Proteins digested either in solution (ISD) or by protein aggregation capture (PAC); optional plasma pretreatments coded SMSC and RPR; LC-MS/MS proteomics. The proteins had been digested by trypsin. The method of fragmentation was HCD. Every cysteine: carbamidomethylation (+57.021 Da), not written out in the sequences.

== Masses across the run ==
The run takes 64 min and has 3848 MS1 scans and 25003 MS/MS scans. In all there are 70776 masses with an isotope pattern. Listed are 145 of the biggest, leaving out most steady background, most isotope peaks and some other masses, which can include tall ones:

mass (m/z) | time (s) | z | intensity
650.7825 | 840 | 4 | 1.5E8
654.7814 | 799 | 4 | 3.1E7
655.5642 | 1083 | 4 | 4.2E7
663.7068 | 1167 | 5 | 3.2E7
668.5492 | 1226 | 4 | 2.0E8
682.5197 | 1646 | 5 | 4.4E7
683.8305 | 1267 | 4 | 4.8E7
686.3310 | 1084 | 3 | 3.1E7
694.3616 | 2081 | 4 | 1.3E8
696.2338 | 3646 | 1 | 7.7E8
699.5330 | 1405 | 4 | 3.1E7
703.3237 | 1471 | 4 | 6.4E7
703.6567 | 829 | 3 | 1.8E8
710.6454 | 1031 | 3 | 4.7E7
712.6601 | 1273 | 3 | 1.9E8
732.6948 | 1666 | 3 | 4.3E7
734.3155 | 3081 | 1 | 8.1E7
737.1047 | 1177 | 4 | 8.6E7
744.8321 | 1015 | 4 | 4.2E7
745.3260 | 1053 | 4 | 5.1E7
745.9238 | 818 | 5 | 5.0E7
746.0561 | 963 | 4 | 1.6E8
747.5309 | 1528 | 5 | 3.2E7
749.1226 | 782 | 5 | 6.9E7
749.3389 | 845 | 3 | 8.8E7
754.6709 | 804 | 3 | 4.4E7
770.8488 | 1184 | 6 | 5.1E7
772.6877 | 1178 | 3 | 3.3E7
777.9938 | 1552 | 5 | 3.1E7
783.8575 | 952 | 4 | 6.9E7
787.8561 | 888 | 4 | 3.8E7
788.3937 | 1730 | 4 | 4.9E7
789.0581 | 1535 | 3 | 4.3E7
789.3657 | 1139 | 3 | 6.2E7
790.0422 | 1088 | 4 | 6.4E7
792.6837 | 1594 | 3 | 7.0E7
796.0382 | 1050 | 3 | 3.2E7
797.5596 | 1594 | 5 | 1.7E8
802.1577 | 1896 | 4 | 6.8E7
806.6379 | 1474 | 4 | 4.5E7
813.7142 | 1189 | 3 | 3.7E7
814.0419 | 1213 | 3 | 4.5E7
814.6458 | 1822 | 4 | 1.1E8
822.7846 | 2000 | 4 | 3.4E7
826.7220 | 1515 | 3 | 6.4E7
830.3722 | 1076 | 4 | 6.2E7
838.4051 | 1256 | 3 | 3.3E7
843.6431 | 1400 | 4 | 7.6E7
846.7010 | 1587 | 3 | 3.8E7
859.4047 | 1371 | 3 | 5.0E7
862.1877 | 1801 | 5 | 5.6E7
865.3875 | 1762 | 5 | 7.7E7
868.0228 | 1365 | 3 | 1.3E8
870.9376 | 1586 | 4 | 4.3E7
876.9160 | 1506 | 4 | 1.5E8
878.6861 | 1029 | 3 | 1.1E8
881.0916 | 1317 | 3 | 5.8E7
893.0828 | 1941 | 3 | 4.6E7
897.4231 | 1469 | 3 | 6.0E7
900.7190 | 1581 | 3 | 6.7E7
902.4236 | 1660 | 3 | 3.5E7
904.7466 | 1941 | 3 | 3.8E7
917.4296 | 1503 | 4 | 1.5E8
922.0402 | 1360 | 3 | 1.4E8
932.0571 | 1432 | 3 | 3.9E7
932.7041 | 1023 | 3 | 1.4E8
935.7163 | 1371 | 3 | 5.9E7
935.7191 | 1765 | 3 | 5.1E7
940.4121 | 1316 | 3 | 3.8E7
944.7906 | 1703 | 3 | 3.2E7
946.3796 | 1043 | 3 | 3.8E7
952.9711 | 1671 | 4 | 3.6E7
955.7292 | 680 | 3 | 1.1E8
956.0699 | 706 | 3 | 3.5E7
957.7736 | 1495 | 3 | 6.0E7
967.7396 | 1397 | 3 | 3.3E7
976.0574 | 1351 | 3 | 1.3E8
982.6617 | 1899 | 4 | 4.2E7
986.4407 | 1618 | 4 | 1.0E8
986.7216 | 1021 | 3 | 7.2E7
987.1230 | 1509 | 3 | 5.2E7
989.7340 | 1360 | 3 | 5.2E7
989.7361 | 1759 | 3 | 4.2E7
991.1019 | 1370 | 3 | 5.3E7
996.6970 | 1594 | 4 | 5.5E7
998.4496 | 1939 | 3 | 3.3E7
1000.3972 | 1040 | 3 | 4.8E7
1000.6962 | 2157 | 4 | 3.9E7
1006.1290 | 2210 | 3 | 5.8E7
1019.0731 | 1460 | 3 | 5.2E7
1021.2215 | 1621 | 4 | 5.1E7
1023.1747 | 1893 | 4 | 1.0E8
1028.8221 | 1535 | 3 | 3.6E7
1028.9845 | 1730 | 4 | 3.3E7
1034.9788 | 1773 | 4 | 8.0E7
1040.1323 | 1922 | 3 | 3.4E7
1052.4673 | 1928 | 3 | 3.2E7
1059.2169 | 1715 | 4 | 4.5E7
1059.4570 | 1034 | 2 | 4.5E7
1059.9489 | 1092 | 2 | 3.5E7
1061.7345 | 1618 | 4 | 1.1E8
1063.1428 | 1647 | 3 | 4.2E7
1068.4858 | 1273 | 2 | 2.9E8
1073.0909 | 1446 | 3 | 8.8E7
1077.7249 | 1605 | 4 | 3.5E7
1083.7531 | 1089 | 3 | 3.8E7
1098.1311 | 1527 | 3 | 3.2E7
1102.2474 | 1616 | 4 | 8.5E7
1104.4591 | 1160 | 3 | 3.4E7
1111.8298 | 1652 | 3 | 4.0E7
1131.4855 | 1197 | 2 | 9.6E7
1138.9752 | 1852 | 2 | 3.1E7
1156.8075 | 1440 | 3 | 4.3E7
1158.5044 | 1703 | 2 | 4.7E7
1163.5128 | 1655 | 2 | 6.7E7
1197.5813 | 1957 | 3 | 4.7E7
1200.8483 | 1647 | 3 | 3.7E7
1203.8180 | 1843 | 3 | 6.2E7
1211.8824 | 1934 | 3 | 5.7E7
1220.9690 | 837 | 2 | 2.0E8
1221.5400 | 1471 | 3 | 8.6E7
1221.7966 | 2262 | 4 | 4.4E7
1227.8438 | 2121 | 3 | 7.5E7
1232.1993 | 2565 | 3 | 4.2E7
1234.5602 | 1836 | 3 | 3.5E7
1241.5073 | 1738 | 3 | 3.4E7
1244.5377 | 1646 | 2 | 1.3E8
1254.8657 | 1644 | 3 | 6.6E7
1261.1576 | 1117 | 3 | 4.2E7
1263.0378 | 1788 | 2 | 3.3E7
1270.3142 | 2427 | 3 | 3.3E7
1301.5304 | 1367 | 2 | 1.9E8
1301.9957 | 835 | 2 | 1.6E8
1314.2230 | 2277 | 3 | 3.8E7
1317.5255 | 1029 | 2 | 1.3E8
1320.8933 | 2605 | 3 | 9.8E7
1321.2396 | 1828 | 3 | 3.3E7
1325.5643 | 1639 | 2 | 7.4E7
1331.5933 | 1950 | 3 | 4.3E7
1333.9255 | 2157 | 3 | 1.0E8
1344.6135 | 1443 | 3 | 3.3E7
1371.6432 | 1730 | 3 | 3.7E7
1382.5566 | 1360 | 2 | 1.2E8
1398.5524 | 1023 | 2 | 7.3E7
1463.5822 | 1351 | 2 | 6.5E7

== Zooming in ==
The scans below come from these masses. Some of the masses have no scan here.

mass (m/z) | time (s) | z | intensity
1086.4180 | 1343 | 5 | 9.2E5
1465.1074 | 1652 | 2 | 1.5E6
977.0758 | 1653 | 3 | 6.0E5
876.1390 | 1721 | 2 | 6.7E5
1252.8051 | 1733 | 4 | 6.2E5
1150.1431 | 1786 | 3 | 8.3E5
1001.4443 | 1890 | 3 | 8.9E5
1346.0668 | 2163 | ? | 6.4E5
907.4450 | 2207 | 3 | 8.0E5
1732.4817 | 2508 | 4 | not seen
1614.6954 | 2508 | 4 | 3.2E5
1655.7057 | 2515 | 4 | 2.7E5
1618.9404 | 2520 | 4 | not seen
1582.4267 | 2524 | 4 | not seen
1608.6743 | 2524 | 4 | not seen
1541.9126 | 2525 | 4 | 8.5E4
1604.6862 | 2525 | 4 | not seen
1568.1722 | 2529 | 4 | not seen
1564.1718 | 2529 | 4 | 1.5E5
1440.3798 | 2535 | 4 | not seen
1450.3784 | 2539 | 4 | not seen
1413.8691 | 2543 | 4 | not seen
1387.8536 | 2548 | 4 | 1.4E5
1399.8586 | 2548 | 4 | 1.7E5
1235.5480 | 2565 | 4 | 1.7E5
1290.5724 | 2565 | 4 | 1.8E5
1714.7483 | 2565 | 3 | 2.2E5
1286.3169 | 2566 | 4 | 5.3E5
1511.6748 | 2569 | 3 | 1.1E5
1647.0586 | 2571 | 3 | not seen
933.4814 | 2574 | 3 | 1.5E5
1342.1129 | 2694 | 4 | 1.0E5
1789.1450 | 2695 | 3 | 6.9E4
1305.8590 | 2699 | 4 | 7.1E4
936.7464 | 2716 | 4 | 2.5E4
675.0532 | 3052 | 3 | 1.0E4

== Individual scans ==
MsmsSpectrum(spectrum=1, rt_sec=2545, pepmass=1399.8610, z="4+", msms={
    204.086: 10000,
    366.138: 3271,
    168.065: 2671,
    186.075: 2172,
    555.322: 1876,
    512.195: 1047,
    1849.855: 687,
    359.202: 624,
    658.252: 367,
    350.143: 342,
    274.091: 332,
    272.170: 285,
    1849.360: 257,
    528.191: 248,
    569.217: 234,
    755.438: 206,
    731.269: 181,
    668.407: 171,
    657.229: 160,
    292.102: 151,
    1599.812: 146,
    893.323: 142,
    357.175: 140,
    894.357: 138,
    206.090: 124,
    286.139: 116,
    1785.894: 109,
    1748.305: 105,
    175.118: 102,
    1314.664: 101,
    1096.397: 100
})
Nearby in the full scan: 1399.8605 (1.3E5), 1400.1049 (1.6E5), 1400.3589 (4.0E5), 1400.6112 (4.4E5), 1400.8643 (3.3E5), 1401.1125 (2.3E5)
Proposed sequence: no reliable match

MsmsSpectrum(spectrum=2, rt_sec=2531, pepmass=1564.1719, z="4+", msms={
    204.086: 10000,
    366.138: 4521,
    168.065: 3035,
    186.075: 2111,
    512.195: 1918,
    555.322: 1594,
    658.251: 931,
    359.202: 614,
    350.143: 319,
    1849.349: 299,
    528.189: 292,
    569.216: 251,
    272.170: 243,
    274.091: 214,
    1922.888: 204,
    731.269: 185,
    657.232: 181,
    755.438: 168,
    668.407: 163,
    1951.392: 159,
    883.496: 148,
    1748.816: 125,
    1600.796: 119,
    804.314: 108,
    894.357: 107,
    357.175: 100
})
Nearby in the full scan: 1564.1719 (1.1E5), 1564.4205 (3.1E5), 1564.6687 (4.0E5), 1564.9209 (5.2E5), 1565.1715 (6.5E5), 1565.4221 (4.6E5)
Proposed sequence: no reliable match

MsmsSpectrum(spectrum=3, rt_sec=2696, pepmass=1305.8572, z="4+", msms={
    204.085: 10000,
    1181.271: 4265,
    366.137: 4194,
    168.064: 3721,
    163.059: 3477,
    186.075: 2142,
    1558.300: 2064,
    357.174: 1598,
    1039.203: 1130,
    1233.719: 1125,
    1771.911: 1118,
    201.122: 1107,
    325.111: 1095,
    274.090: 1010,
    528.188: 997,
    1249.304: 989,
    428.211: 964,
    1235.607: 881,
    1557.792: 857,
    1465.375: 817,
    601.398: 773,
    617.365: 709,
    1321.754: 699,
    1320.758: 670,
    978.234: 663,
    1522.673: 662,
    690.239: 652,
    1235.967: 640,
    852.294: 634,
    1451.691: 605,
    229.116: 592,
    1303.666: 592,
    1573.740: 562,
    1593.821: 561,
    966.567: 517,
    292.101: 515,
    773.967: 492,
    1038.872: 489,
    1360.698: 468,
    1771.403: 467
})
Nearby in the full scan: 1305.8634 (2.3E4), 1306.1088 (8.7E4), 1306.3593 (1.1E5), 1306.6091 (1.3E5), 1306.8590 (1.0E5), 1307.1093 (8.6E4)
Proposed sequence: none found

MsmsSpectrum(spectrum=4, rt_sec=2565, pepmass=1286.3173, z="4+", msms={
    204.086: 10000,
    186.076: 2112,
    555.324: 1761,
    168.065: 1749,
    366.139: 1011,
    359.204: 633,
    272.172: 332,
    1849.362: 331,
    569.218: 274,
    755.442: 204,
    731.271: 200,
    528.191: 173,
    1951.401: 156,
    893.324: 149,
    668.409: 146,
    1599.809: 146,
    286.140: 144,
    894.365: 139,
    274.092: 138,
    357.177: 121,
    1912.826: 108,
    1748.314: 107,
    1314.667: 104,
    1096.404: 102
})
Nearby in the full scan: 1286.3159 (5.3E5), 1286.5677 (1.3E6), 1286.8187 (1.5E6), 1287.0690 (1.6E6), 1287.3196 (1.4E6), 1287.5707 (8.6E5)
Proposed sequence: no confident match

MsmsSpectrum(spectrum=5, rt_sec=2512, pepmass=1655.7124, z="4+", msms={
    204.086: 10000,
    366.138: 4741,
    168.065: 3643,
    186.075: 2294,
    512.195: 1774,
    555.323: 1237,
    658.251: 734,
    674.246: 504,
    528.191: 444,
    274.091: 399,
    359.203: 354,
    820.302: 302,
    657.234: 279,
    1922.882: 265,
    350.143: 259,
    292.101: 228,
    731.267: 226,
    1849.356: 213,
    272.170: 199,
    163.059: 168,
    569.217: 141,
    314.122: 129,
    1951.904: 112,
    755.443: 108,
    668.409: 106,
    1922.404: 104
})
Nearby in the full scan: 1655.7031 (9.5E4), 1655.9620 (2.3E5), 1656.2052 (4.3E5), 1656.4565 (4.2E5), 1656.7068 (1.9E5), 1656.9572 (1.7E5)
Proposed sequence: none found

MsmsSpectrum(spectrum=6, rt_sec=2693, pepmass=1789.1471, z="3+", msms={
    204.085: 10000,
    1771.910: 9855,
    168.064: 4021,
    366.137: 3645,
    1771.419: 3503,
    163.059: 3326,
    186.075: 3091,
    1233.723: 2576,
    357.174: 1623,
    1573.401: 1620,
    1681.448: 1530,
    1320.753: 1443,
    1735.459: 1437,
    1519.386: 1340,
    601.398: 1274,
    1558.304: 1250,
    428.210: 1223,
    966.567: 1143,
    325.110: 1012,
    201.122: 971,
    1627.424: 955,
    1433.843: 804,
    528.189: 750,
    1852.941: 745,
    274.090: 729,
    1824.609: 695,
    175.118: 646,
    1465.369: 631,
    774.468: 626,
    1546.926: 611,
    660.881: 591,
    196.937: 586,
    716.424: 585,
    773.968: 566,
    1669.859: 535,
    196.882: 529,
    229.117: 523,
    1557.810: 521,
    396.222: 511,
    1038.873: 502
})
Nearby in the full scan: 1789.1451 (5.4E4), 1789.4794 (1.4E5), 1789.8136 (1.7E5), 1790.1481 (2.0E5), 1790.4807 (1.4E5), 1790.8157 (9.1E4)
Proposed sequence: DLQAPLGQSFSCSNSSIILSPAVHLDLLSLR with an N-glycan of about 2027 Da, composition not settled [0.90]
Assigned peaks:
y(1): 175.118
y(5): 601.398
y(6): 716.424
y(8): 966.567
y(11): 1233.723
y(12): 1320.753
y(12)^2: 660.881
y(13): 1433.843
y(14): 1546.926
y(14)^2: 773.968
b(2): 229.117
b(3): 357.174
b(4): 428.210
a(2): 201.122
HexNAc-2H2O oxonium: 168.064
HexNAc-H2O oxonium: 186.075
HexNAc oxonium: 204.085
HexHexNAc oxonium: 366.137
Hex2HexNAc oxonium: 528.189
Y0^2: 1669.859
Y1^2: 1771.419
internal PLGQ: 396.222
y(14)^2 iso1: 774.468
Y1^2 iso1: 1771.910

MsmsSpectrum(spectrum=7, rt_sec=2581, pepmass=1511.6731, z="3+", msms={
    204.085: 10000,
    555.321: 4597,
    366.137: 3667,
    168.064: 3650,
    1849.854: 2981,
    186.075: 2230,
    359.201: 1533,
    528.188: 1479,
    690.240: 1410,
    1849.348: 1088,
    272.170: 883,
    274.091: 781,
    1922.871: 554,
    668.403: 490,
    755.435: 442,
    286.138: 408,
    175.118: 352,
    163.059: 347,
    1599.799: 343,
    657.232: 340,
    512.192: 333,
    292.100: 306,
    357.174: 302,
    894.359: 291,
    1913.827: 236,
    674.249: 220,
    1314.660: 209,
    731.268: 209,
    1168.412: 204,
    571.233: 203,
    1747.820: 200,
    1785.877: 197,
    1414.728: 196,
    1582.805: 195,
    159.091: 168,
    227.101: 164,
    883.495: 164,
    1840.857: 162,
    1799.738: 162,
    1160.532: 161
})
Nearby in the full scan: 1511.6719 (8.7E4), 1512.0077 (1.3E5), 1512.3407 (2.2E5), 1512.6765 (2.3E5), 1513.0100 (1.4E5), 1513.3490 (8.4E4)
Proposed sequence: DAVAFTCEPETQDATYLWWVNNQSLPVSPR with an N-glycan of about 1038 Da, composition not settled [0.90]
Assigned peaks:
y(1): 175.118
y(2): 272.170
y(3): 359.201
y(5): 555.321
y(6): 668.403
y(7): 755.435
y(8): 883.495
y(13): 1582.805
b(3): 286.138
b(4): 357.174
b(8): 894.359
b(16): 1799.738
HexNAc-2H2O oxonium: 168.064
HexNAc-H2O oxonium: 186.075
HexNAc oxonium: 204.085
HexHexNAc oxonium: 366.137
HexHexNAcFuc oxonium: 512.192
Hex2HexNAc oxonium: 528.188
Y0^2: 1747.820
Y1^2: 1849.348
internal EP: 227.101
internal PETQD: 571.233
imm(W): 159.091
Y1^2 iso1: 1849.854

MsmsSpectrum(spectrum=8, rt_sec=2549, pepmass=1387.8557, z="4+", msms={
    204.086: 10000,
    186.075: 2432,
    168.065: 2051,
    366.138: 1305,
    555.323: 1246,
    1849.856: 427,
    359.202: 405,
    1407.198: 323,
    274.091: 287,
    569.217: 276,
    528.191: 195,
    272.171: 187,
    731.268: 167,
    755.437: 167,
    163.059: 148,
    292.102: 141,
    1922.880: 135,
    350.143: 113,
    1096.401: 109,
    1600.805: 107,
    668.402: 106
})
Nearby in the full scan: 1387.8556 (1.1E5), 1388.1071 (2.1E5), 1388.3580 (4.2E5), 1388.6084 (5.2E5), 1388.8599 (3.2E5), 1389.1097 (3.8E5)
Proposed sequence: no peptide assigned

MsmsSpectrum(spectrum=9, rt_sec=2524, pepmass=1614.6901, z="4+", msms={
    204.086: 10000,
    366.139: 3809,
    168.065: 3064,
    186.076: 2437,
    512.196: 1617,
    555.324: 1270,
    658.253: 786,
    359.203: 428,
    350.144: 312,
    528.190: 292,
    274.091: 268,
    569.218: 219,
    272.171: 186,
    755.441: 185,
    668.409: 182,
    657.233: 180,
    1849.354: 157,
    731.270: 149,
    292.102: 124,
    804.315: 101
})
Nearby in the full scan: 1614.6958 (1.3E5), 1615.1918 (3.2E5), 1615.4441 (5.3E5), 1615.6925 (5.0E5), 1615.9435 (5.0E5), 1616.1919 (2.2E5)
Proposed sequence: no reliable match

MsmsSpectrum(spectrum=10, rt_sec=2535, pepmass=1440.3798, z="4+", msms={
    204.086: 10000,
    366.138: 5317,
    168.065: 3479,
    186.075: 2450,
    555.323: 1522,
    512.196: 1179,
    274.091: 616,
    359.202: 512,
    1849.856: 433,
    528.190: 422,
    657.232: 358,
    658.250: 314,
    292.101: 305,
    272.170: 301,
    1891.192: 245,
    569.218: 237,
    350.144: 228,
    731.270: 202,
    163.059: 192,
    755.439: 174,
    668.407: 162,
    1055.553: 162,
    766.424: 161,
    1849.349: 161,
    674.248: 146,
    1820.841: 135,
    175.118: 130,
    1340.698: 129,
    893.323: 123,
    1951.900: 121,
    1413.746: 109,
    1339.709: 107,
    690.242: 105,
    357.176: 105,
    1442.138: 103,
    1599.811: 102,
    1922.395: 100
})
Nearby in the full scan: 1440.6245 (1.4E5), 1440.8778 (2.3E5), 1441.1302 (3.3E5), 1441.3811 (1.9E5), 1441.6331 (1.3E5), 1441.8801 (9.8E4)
Proposed sequence: DAVAFTCEPETQDATYLWWVNNQSLPVSPR plus an N-glycan near 2264 Da; its composition is open [0.90]
Assigned peaks:
y(1): 175.118
y(2): 272.170
y(3): 359.202
y(5): 555.323
y(6): 668.407
y(7): 755.439
b(4): 357.176
HexNAc-2H2O oxonium: 168.065
HexNAc-H2O oxonium: 186.075
HexNAc oxonium: 204.086
HexHexNAc oxonium: 366.138
HexHexNAcFuc oxonium: 512.196
Hex2HexNAc oxonium: 528.190
Y1^2: 1849.349
Y1+Fuc^2: 1922.395
Y1^2 iso1: 1849.856

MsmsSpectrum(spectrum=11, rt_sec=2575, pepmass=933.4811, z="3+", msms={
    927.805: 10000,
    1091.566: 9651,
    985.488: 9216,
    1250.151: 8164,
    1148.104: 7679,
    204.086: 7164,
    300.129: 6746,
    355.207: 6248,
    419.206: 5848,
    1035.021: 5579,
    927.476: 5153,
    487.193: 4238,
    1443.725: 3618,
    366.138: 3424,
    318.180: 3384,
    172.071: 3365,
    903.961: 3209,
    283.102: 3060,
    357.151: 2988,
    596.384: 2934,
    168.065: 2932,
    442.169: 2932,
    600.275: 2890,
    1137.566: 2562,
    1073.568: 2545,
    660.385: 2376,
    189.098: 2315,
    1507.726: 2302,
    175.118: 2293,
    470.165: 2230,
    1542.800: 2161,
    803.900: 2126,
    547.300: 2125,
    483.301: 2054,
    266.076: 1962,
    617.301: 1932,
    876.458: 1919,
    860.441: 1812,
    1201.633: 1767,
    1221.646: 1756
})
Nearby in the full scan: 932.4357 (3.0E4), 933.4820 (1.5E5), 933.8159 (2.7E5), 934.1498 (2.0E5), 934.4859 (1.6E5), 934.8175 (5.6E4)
Proposed sequence: NGQGFILVYSLVNQQSFQDIKPM[Oxidation]R [0.99]
Assigned peaks:
y(1): 175.118
y(3): 419.206
y(4): 547.300
y(5): 660.385
y(9): 1137.566
y(12): 1507.726
y(13)^2: 803.900
y(14)^2: 860.441
y(15)^2: 903.961
y(16)^2: 985.488
y(17)^2: 1035.021
y(18)^2: 1091.566
y(19)^2: 1148.104
y(20)^2: 1221.646
y(21)^2: 1250.151
y(22)^3: 876.458
b(2): 172.071
b(3): 300.129
b(4): 357.151
b(6): 617.301
y(3)-CH4SO: 355.207
y(4)-CH4SO: 483.301
y(5)-CH4SO: 596.384
y(9)-CH4SO: 1073.568
y(10)-CH4SO: 1201.633
y(12)-CH4SO: 1443.725
y(13)-CH4SO: 1542.800
b(3)-NH3: 283.102
b(5)-NH3: 487.193
b(6)-NH3: 600.275
precursor-H2O^3: 927.476
precursor-NH3^3: 927.805
internal GFI: 318.180

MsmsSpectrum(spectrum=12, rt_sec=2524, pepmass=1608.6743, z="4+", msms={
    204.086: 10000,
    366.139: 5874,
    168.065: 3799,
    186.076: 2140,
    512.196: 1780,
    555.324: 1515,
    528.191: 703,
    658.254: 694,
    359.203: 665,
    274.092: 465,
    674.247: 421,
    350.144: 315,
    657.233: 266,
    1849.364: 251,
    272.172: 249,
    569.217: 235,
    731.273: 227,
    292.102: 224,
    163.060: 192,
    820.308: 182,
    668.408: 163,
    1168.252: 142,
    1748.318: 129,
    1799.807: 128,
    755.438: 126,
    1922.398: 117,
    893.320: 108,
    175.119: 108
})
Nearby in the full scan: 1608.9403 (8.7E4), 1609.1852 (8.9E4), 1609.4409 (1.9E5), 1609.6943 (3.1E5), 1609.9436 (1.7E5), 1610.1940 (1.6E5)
Proposed sequence: DAVAFTCEPETQDATYLWWVNNQSLPVSPR plus an N-glycan near 2936 Da; its composition is open, taking the precursor as the M+1 isotope peak [0.90]
Assigned peaks:
y(1): 175.119
y(2): 272.172
y(3): 359.203
y(5): 555.324
y(6): 668.408
y(7): 755.438
HexNAc-2H2O oxonium: 168.065
HexNAc-H2O oxonium: 186.076
HexNAc oxonium: 204.086
NeuAc-H2O oxonium: 274.092
NeuAc oxonium: 292.102
HexHexNAc oxonium: 366.139
HexHexNAcFuc oxonium: 512.196
Hex2HexNAc oxonium: 528.191
HexHexNAcNeuAc oxonium: 657.233
Y1^2: 1849.364
Y1+Fuc^2: 1922.398

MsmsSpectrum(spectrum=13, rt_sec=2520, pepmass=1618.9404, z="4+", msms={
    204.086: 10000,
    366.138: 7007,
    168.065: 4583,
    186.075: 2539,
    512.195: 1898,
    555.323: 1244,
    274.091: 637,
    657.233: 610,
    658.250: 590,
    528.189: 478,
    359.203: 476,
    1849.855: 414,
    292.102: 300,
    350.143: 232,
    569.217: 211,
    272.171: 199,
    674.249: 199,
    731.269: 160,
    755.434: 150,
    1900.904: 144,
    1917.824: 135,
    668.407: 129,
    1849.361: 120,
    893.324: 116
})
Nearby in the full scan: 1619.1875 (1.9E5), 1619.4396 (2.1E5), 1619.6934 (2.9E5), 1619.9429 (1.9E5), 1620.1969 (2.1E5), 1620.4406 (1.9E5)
Proposed sequence: no confident match

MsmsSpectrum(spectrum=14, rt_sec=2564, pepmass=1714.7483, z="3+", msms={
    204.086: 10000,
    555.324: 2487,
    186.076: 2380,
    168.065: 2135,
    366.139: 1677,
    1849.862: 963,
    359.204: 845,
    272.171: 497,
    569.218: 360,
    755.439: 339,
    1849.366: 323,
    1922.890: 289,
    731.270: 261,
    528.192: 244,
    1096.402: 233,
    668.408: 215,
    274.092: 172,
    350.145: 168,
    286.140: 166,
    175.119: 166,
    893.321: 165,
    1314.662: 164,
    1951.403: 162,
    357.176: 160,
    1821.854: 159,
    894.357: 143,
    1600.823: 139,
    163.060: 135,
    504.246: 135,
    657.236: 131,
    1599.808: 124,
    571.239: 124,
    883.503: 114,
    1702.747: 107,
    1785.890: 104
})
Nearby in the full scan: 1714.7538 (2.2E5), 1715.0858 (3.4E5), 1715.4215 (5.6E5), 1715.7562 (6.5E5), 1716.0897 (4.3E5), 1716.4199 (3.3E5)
Proposed sequence: unassigned

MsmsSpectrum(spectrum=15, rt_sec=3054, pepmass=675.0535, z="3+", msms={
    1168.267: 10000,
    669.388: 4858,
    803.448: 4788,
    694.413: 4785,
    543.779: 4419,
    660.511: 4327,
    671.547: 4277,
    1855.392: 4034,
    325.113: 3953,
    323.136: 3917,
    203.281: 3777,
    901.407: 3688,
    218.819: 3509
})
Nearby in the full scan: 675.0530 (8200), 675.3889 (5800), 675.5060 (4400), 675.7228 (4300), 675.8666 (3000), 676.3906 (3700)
Proposed sequence: TGVTGPYVLGTGLILYALSK [0.55]; alternatively anything else [0.45]
Assigned peaks:
y(6): 694.413
precursor-NH3^3: 669.388

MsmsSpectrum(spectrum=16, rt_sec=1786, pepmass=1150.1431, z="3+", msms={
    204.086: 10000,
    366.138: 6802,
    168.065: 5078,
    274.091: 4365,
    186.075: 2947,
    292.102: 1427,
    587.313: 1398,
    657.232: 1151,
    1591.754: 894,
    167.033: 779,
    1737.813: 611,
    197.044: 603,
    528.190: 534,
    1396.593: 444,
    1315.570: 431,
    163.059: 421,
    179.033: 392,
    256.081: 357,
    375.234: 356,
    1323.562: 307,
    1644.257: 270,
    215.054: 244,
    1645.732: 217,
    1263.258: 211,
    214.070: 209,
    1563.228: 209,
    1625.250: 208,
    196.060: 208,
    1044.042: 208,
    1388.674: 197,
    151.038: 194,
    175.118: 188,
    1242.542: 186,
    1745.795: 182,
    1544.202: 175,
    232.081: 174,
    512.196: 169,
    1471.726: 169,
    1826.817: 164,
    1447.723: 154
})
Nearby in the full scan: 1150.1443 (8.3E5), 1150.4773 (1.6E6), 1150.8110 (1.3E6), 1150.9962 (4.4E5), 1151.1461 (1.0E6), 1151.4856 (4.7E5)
Proposed sequence: LN[Glycan:HexNAc4Hex5Fuc1NeuAc1]FTGPGDPDSIR [0.90]
Assigned peaks:
y(1): 175.118
y(3): 375.234
y(5): 587.313
HexNAc-2H2O oxonium: 168.065
HexNAc-H2O oxonium: 186.075
HexNAc oxonium: 204.086
NeuAc-H2O oxonium: 274.091
NeuAc oxonium: 292.102
HexHexNAc oxonium: 366.138
HexHexNAcFuc oxonium: 512.196
Hex2HexNAc oxonium: 528.190
HexHexNAcNeuAc oxonium: 657.232
Y0: 1388.674
Y1: 1591.754
Y1+Fuc: 1737.813

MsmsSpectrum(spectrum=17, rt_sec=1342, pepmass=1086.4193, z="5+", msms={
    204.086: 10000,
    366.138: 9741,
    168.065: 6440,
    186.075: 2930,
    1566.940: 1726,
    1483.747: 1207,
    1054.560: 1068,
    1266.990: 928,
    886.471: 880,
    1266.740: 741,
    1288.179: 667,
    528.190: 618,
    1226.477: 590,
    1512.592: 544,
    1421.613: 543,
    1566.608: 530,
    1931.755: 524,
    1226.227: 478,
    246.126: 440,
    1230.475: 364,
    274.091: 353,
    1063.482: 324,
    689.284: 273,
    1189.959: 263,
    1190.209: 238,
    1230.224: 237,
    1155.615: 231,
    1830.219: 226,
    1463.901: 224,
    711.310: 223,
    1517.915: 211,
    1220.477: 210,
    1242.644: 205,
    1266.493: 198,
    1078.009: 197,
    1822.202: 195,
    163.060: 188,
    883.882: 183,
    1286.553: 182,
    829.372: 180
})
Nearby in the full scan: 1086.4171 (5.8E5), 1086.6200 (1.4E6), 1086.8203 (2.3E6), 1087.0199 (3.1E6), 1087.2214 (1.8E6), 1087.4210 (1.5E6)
Proposed sequence: unknown

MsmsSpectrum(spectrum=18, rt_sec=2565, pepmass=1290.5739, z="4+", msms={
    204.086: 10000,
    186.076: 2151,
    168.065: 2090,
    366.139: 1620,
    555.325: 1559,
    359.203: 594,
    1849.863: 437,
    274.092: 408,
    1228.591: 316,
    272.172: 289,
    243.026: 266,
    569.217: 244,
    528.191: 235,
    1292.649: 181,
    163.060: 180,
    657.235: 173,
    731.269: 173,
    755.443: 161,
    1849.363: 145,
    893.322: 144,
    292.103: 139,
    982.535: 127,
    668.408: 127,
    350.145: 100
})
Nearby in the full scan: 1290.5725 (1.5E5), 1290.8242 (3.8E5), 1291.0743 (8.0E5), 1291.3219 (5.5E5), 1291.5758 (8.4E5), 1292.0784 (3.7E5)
Proposed sequence: no peptide assigned

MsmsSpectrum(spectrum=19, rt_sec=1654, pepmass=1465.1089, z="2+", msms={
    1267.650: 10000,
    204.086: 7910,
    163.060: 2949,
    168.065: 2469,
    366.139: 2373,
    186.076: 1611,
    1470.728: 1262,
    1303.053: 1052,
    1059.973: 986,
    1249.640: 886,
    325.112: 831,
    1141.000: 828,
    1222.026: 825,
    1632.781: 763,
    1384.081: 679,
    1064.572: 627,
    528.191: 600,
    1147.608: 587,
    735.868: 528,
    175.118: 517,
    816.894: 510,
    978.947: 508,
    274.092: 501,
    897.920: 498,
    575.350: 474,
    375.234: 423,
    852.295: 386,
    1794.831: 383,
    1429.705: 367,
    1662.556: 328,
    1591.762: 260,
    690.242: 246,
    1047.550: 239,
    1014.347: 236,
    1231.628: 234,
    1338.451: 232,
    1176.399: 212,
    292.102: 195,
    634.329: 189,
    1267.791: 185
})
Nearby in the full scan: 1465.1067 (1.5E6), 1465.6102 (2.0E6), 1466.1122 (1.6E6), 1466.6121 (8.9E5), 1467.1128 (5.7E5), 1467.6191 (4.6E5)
Proposed sequence: EFNVTVTVR plus an N-glycan near 1865 Da; its composition is open [0.90]
Assigned peaks:
y(1): 175.118
y(3): 375.234
y(5): 575.350
HexNAc-2H2O oxonium: 168.065
HexNAc-H2O oxonium: 186.076
HexNAc oxonium: 204.086
HexHexNAc oxonium: 366.139
Hex2HexNAc oxonium: 528.191
Y1^2: 634.329
Y2^2: 735.868
Y3^2: 816.894
Y4^2: 897.920
Y5^2: 978.947
Y0: 1064.572
Y1: 1267.650
Y2: 1470.728
Y3: 1632.781
Y4: 1794.831

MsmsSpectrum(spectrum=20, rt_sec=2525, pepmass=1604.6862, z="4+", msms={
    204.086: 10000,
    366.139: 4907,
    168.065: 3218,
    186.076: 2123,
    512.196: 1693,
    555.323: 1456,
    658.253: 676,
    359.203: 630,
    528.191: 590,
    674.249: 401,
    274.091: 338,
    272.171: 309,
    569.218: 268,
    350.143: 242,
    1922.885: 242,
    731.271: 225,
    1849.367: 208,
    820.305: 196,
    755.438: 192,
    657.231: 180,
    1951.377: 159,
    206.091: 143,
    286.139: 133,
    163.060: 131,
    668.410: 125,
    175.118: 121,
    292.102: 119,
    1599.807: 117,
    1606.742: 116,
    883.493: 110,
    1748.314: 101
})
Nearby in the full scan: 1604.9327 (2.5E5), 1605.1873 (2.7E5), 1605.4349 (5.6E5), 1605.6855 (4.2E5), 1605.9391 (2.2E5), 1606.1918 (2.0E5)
Proposed sequence: unidentified

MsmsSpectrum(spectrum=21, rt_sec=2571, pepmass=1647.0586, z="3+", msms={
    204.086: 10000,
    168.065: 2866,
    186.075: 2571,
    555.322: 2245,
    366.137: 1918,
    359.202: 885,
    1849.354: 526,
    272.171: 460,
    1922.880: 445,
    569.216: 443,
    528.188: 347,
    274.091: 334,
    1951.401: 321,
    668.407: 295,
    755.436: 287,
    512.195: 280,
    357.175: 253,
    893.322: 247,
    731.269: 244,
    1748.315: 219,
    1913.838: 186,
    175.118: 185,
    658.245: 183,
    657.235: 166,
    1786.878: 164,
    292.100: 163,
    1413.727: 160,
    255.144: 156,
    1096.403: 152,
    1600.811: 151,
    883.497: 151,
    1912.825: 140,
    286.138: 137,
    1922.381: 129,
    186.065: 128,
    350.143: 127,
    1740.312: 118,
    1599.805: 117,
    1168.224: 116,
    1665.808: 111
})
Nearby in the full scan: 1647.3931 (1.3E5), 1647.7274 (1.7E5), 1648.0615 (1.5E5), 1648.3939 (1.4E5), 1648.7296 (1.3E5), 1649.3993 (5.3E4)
Proposed sequence: DAVAFTCEPETQDATYLWWVNNQSLPVSPR with an N-glycan of about 1445 Da, composition not settled [0.90]
Assigned peaks:
y(1): 175.118
y(2): 272.171
y(3): 359.202
y(5): 555.322
y(6): 668.407
y(7): 755.436
y(8): 883.497
b(3): 286.138
b(4): 357.175
b(17): 1912.825
y(2)-NH3: 255.144
HexNAc-2H2O oxonium: 168.065
HexNAc-H2O oxonium: 186.075
HexNAc oxonium: 204.086
HexHexNAc oxonium: 366.137
HexHexNAcFuc oxonium: 512.195
Hex2HexNAc oxonium: 528.188
Y1^2: 1849.354
Y1+Fuc^2: 1922.381
b(17) iso1: 1913.838
Y1+Fuc^2 iso1: 1922.880

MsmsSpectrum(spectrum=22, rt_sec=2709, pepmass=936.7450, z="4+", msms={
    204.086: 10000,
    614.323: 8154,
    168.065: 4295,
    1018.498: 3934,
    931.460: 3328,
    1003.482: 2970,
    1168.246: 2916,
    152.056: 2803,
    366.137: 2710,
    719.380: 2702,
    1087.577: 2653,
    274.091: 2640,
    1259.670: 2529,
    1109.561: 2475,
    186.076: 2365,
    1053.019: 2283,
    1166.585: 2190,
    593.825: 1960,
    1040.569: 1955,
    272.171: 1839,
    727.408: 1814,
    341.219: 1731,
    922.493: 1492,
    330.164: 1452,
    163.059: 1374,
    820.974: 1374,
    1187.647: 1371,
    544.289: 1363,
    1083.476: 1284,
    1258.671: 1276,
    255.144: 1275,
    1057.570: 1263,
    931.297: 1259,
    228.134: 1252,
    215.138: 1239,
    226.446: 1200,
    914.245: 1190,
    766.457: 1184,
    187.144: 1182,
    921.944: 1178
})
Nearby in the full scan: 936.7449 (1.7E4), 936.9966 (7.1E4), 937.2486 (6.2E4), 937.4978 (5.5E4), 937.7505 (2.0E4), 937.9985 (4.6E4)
Proposed sequence: EIQKLAEQFVLLNLVYETTDKHLSPDGQYVPR [0.90]
Assigned peaks:
y(2): 272.171
y(6): 719.380
y(8): 931.460
y(9): 1018.498
y(16)^2: 921.944
y(17)^2: 1003.482
y(18)^2: 1053.019
y(19)^2: 1109.561
y(20)^2: 1166.585
b(9): 1087.577
b(9)^2: 544.289
b(10)^2: 593.825
y(2)-NH3: 255.144
b(8)-H2O: 922.493
b(18)-H2O^2: 1057.570
a(2): 215.138
internal LLN: 341.219

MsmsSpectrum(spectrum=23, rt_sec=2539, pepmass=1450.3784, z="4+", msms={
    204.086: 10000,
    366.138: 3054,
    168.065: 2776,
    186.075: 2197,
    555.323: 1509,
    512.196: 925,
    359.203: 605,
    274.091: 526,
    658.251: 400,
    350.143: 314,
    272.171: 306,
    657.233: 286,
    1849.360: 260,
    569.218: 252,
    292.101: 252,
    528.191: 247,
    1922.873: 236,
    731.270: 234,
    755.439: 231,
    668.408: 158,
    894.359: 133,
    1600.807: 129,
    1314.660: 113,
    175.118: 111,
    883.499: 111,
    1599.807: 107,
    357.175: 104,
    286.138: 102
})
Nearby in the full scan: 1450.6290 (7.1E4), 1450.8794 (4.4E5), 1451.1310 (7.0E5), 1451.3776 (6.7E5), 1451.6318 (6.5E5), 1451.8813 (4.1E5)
Proposed sequence: no peptide assigned

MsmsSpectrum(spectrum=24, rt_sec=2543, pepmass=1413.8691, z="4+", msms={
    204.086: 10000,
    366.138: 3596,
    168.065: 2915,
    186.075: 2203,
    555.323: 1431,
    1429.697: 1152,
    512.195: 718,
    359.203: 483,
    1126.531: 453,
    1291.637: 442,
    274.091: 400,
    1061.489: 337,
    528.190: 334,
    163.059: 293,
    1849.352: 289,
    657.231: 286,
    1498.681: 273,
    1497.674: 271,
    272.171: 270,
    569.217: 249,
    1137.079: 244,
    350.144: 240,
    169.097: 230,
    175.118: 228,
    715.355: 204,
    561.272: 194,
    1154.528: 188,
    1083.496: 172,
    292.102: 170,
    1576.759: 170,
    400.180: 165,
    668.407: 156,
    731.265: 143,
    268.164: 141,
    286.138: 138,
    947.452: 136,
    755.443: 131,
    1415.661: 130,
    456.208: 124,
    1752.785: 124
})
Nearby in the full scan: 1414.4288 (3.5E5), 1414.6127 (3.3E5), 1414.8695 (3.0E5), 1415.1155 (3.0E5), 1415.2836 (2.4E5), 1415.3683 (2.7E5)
Proposed sequence: not identified

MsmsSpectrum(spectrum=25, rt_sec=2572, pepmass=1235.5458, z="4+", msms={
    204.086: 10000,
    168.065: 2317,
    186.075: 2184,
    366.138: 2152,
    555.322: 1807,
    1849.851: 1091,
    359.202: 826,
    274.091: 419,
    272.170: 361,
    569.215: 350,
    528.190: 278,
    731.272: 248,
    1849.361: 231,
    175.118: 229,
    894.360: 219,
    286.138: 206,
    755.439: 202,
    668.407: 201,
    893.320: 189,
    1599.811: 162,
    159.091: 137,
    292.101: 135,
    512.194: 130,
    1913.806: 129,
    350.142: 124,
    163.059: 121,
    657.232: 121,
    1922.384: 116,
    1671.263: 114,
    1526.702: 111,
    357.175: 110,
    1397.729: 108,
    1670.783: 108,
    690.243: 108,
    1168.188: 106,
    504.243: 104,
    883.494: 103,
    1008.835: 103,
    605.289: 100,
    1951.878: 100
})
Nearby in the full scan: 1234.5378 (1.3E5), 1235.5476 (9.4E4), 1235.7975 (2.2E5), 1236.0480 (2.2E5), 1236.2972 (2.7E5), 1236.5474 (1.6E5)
Proposed sequence: DAVAFTCEPETQDATYLWWVNNQSLPVSPR plus an N-glycan near 1445 Da; its composition is open [0.90]
Assigned peaks:
y(1): 175.118
y(2): 272.170
y(3): 359.202
y(5): 555.322
y(6): 668.407
y(7): 755.439
y(8): 883.494
b(3): 286.138
b(4): 357.175
b(5): 504.243
b(6): 605.289
b(8): 894.360
HexNAc-2H2O oxonium: 168.065
HexNAc-H2O oxonium: 186.075
HexNAc oxonium: 204.086
HexHexNAc oxonium: 366.138
HexHexNAcFuc oxonium: 512.194
Hex2HexNAc oxonium: 528.190
Y1^2: 1849.361
Y1+Fuc^2: 1922.384
imm(W): 159.091

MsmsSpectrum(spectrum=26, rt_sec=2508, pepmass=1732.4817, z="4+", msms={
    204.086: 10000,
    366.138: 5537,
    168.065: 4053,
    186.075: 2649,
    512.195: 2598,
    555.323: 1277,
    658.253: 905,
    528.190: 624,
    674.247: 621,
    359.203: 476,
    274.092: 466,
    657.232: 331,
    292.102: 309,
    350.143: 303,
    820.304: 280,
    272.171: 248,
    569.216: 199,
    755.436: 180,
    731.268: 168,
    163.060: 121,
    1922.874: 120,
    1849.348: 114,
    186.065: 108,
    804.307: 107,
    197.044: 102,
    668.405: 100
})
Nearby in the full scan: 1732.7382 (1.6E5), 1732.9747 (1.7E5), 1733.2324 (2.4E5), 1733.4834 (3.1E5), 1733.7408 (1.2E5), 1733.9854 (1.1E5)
Proposed sequence: unknown

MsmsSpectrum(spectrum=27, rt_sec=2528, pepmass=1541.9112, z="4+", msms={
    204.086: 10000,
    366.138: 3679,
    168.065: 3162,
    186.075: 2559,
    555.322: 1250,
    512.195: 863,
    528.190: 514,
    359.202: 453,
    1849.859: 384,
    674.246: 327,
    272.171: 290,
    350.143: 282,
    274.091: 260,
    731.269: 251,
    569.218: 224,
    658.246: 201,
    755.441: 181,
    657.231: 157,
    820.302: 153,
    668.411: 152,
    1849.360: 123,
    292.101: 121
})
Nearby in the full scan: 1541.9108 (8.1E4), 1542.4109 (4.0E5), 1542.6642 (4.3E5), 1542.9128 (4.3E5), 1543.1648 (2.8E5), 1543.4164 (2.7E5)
Proposed sequence: not identified

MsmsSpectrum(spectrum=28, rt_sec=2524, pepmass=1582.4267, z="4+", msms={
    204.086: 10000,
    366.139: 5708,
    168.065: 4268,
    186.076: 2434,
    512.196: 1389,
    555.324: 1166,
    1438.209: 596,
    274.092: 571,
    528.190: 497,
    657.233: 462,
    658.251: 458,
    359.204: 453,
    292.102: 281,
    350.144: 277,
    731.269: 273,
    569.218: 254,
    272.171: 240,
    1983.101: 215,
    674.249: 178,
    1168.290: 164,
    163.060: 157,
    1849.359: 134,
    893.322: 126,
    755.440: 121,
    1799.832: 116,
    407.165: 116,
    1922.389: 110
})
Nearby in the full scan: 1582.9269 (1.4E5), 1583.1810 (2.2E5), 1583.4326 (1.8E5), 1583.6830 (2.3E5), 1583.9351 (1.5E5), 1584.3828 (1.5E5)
Proposed sequence: no peptide assigned

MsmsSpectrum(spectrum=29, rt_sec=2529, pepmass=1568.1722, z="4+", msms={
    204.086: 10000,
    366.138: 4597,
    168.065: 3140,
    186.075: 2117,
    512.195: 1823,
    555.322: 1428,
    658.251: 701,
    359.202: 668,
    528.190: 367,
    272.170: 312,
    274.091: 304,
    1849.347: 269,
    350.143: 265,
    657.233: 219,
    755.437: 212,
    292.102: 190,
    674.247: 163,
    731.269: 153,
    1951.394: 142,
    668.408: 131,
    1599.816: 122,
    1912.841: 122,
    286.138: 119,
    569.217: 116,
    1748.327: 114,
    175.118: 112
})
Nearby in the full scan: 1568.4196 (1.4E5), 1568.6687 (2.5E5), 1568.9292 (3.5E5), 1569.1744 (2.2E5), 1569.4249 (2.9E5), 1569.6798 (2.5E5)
Proposed sequence: unassigned

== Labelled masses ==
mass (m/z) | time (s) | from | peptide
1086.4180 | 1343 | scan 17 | unknown
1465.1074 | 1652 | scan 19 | EFNVTVTVR plus an N-glycan near 1865 Da; its composition is open
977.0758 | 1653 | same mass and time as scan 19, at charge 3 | EFNVTVTVR, glycosylated (about 1865 Da of glycan, composition uncertain)
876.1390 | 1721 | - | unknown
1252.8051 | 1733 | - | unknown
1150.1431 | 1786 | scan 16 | LN[Glycan:HexNAc4Hex5Fuc1NeuAc1]FTGPGDPDSIR
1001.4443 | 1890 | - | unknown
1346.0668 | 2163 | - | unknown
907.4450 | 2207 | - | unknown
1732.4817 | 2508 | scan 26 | unknown
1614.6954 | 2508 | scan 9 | unknown
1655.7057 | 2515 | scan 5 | unknown
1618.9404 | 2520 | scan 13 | unknown
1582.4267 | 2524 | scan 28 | unknown
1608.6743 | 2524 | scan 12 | DAVAFTCEPETQDATYLWWVNNQSLPVSPR with an N-glycan of about 2936 Da, composition not settled, taking the precursor as the M+1 isotope peak
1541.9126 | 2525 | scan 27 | unknown
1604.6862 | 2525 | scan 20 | unknown
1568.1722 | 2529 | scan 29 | unknown
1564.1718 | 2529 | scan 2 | unknown
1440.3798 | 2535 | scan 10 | DAVAFTCEPETQDATYLWWVNNQSLPVSPR, glycosylated (about 2264 Da of glycan, composition uncertain)
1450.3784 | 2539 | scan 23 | unknown
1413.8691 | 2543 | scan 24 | unknown
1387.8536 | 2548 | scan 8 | unknown
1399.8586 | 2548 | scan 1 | unknown
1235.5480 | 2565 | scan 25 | DAVAFTCEPETQDATYLWWVNNQSLPVSPR carrying about 1445 Da of N-glycan of unsettled composition
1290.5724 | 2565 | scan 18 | unknown
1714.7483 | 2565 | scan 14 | unknown
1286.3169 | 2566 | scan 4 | unknown
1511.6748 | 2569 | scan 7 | DAVAFTCEPETQDATYLWWVNNQSLPVSPR plus an N-glycan near 1038 Da; its composition is open
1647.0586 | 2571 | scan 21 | DAVAFTCEPETQDATYLWWVNNQSLPVSPR plus an N-glycan near 1445 Da; its composition is open
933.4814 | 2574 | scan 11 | NGQGFILVYSLVNQQSFQDIKPM[Oxidation]R
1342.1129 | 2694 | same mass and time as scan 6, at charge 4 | DLQAPLGQSFSCSNSSIILSPAVHLDLLSLR with an N-glycan of about 2027 Da, composition not settled
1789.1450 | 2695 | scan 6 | DLQAPLGQSFSCSNSSIILSPAVHLDLLSLR, glycosylated (about 2027 Da of glycan, composition uncertain)
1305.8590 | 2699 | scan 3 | unknown
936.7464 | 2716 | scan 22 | EIQKLAEQFVLLNLVYETTDKHLSPDGQYVPR
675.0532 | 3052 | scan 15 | TGVTGPYVLGTGLILYALSK (uncertain)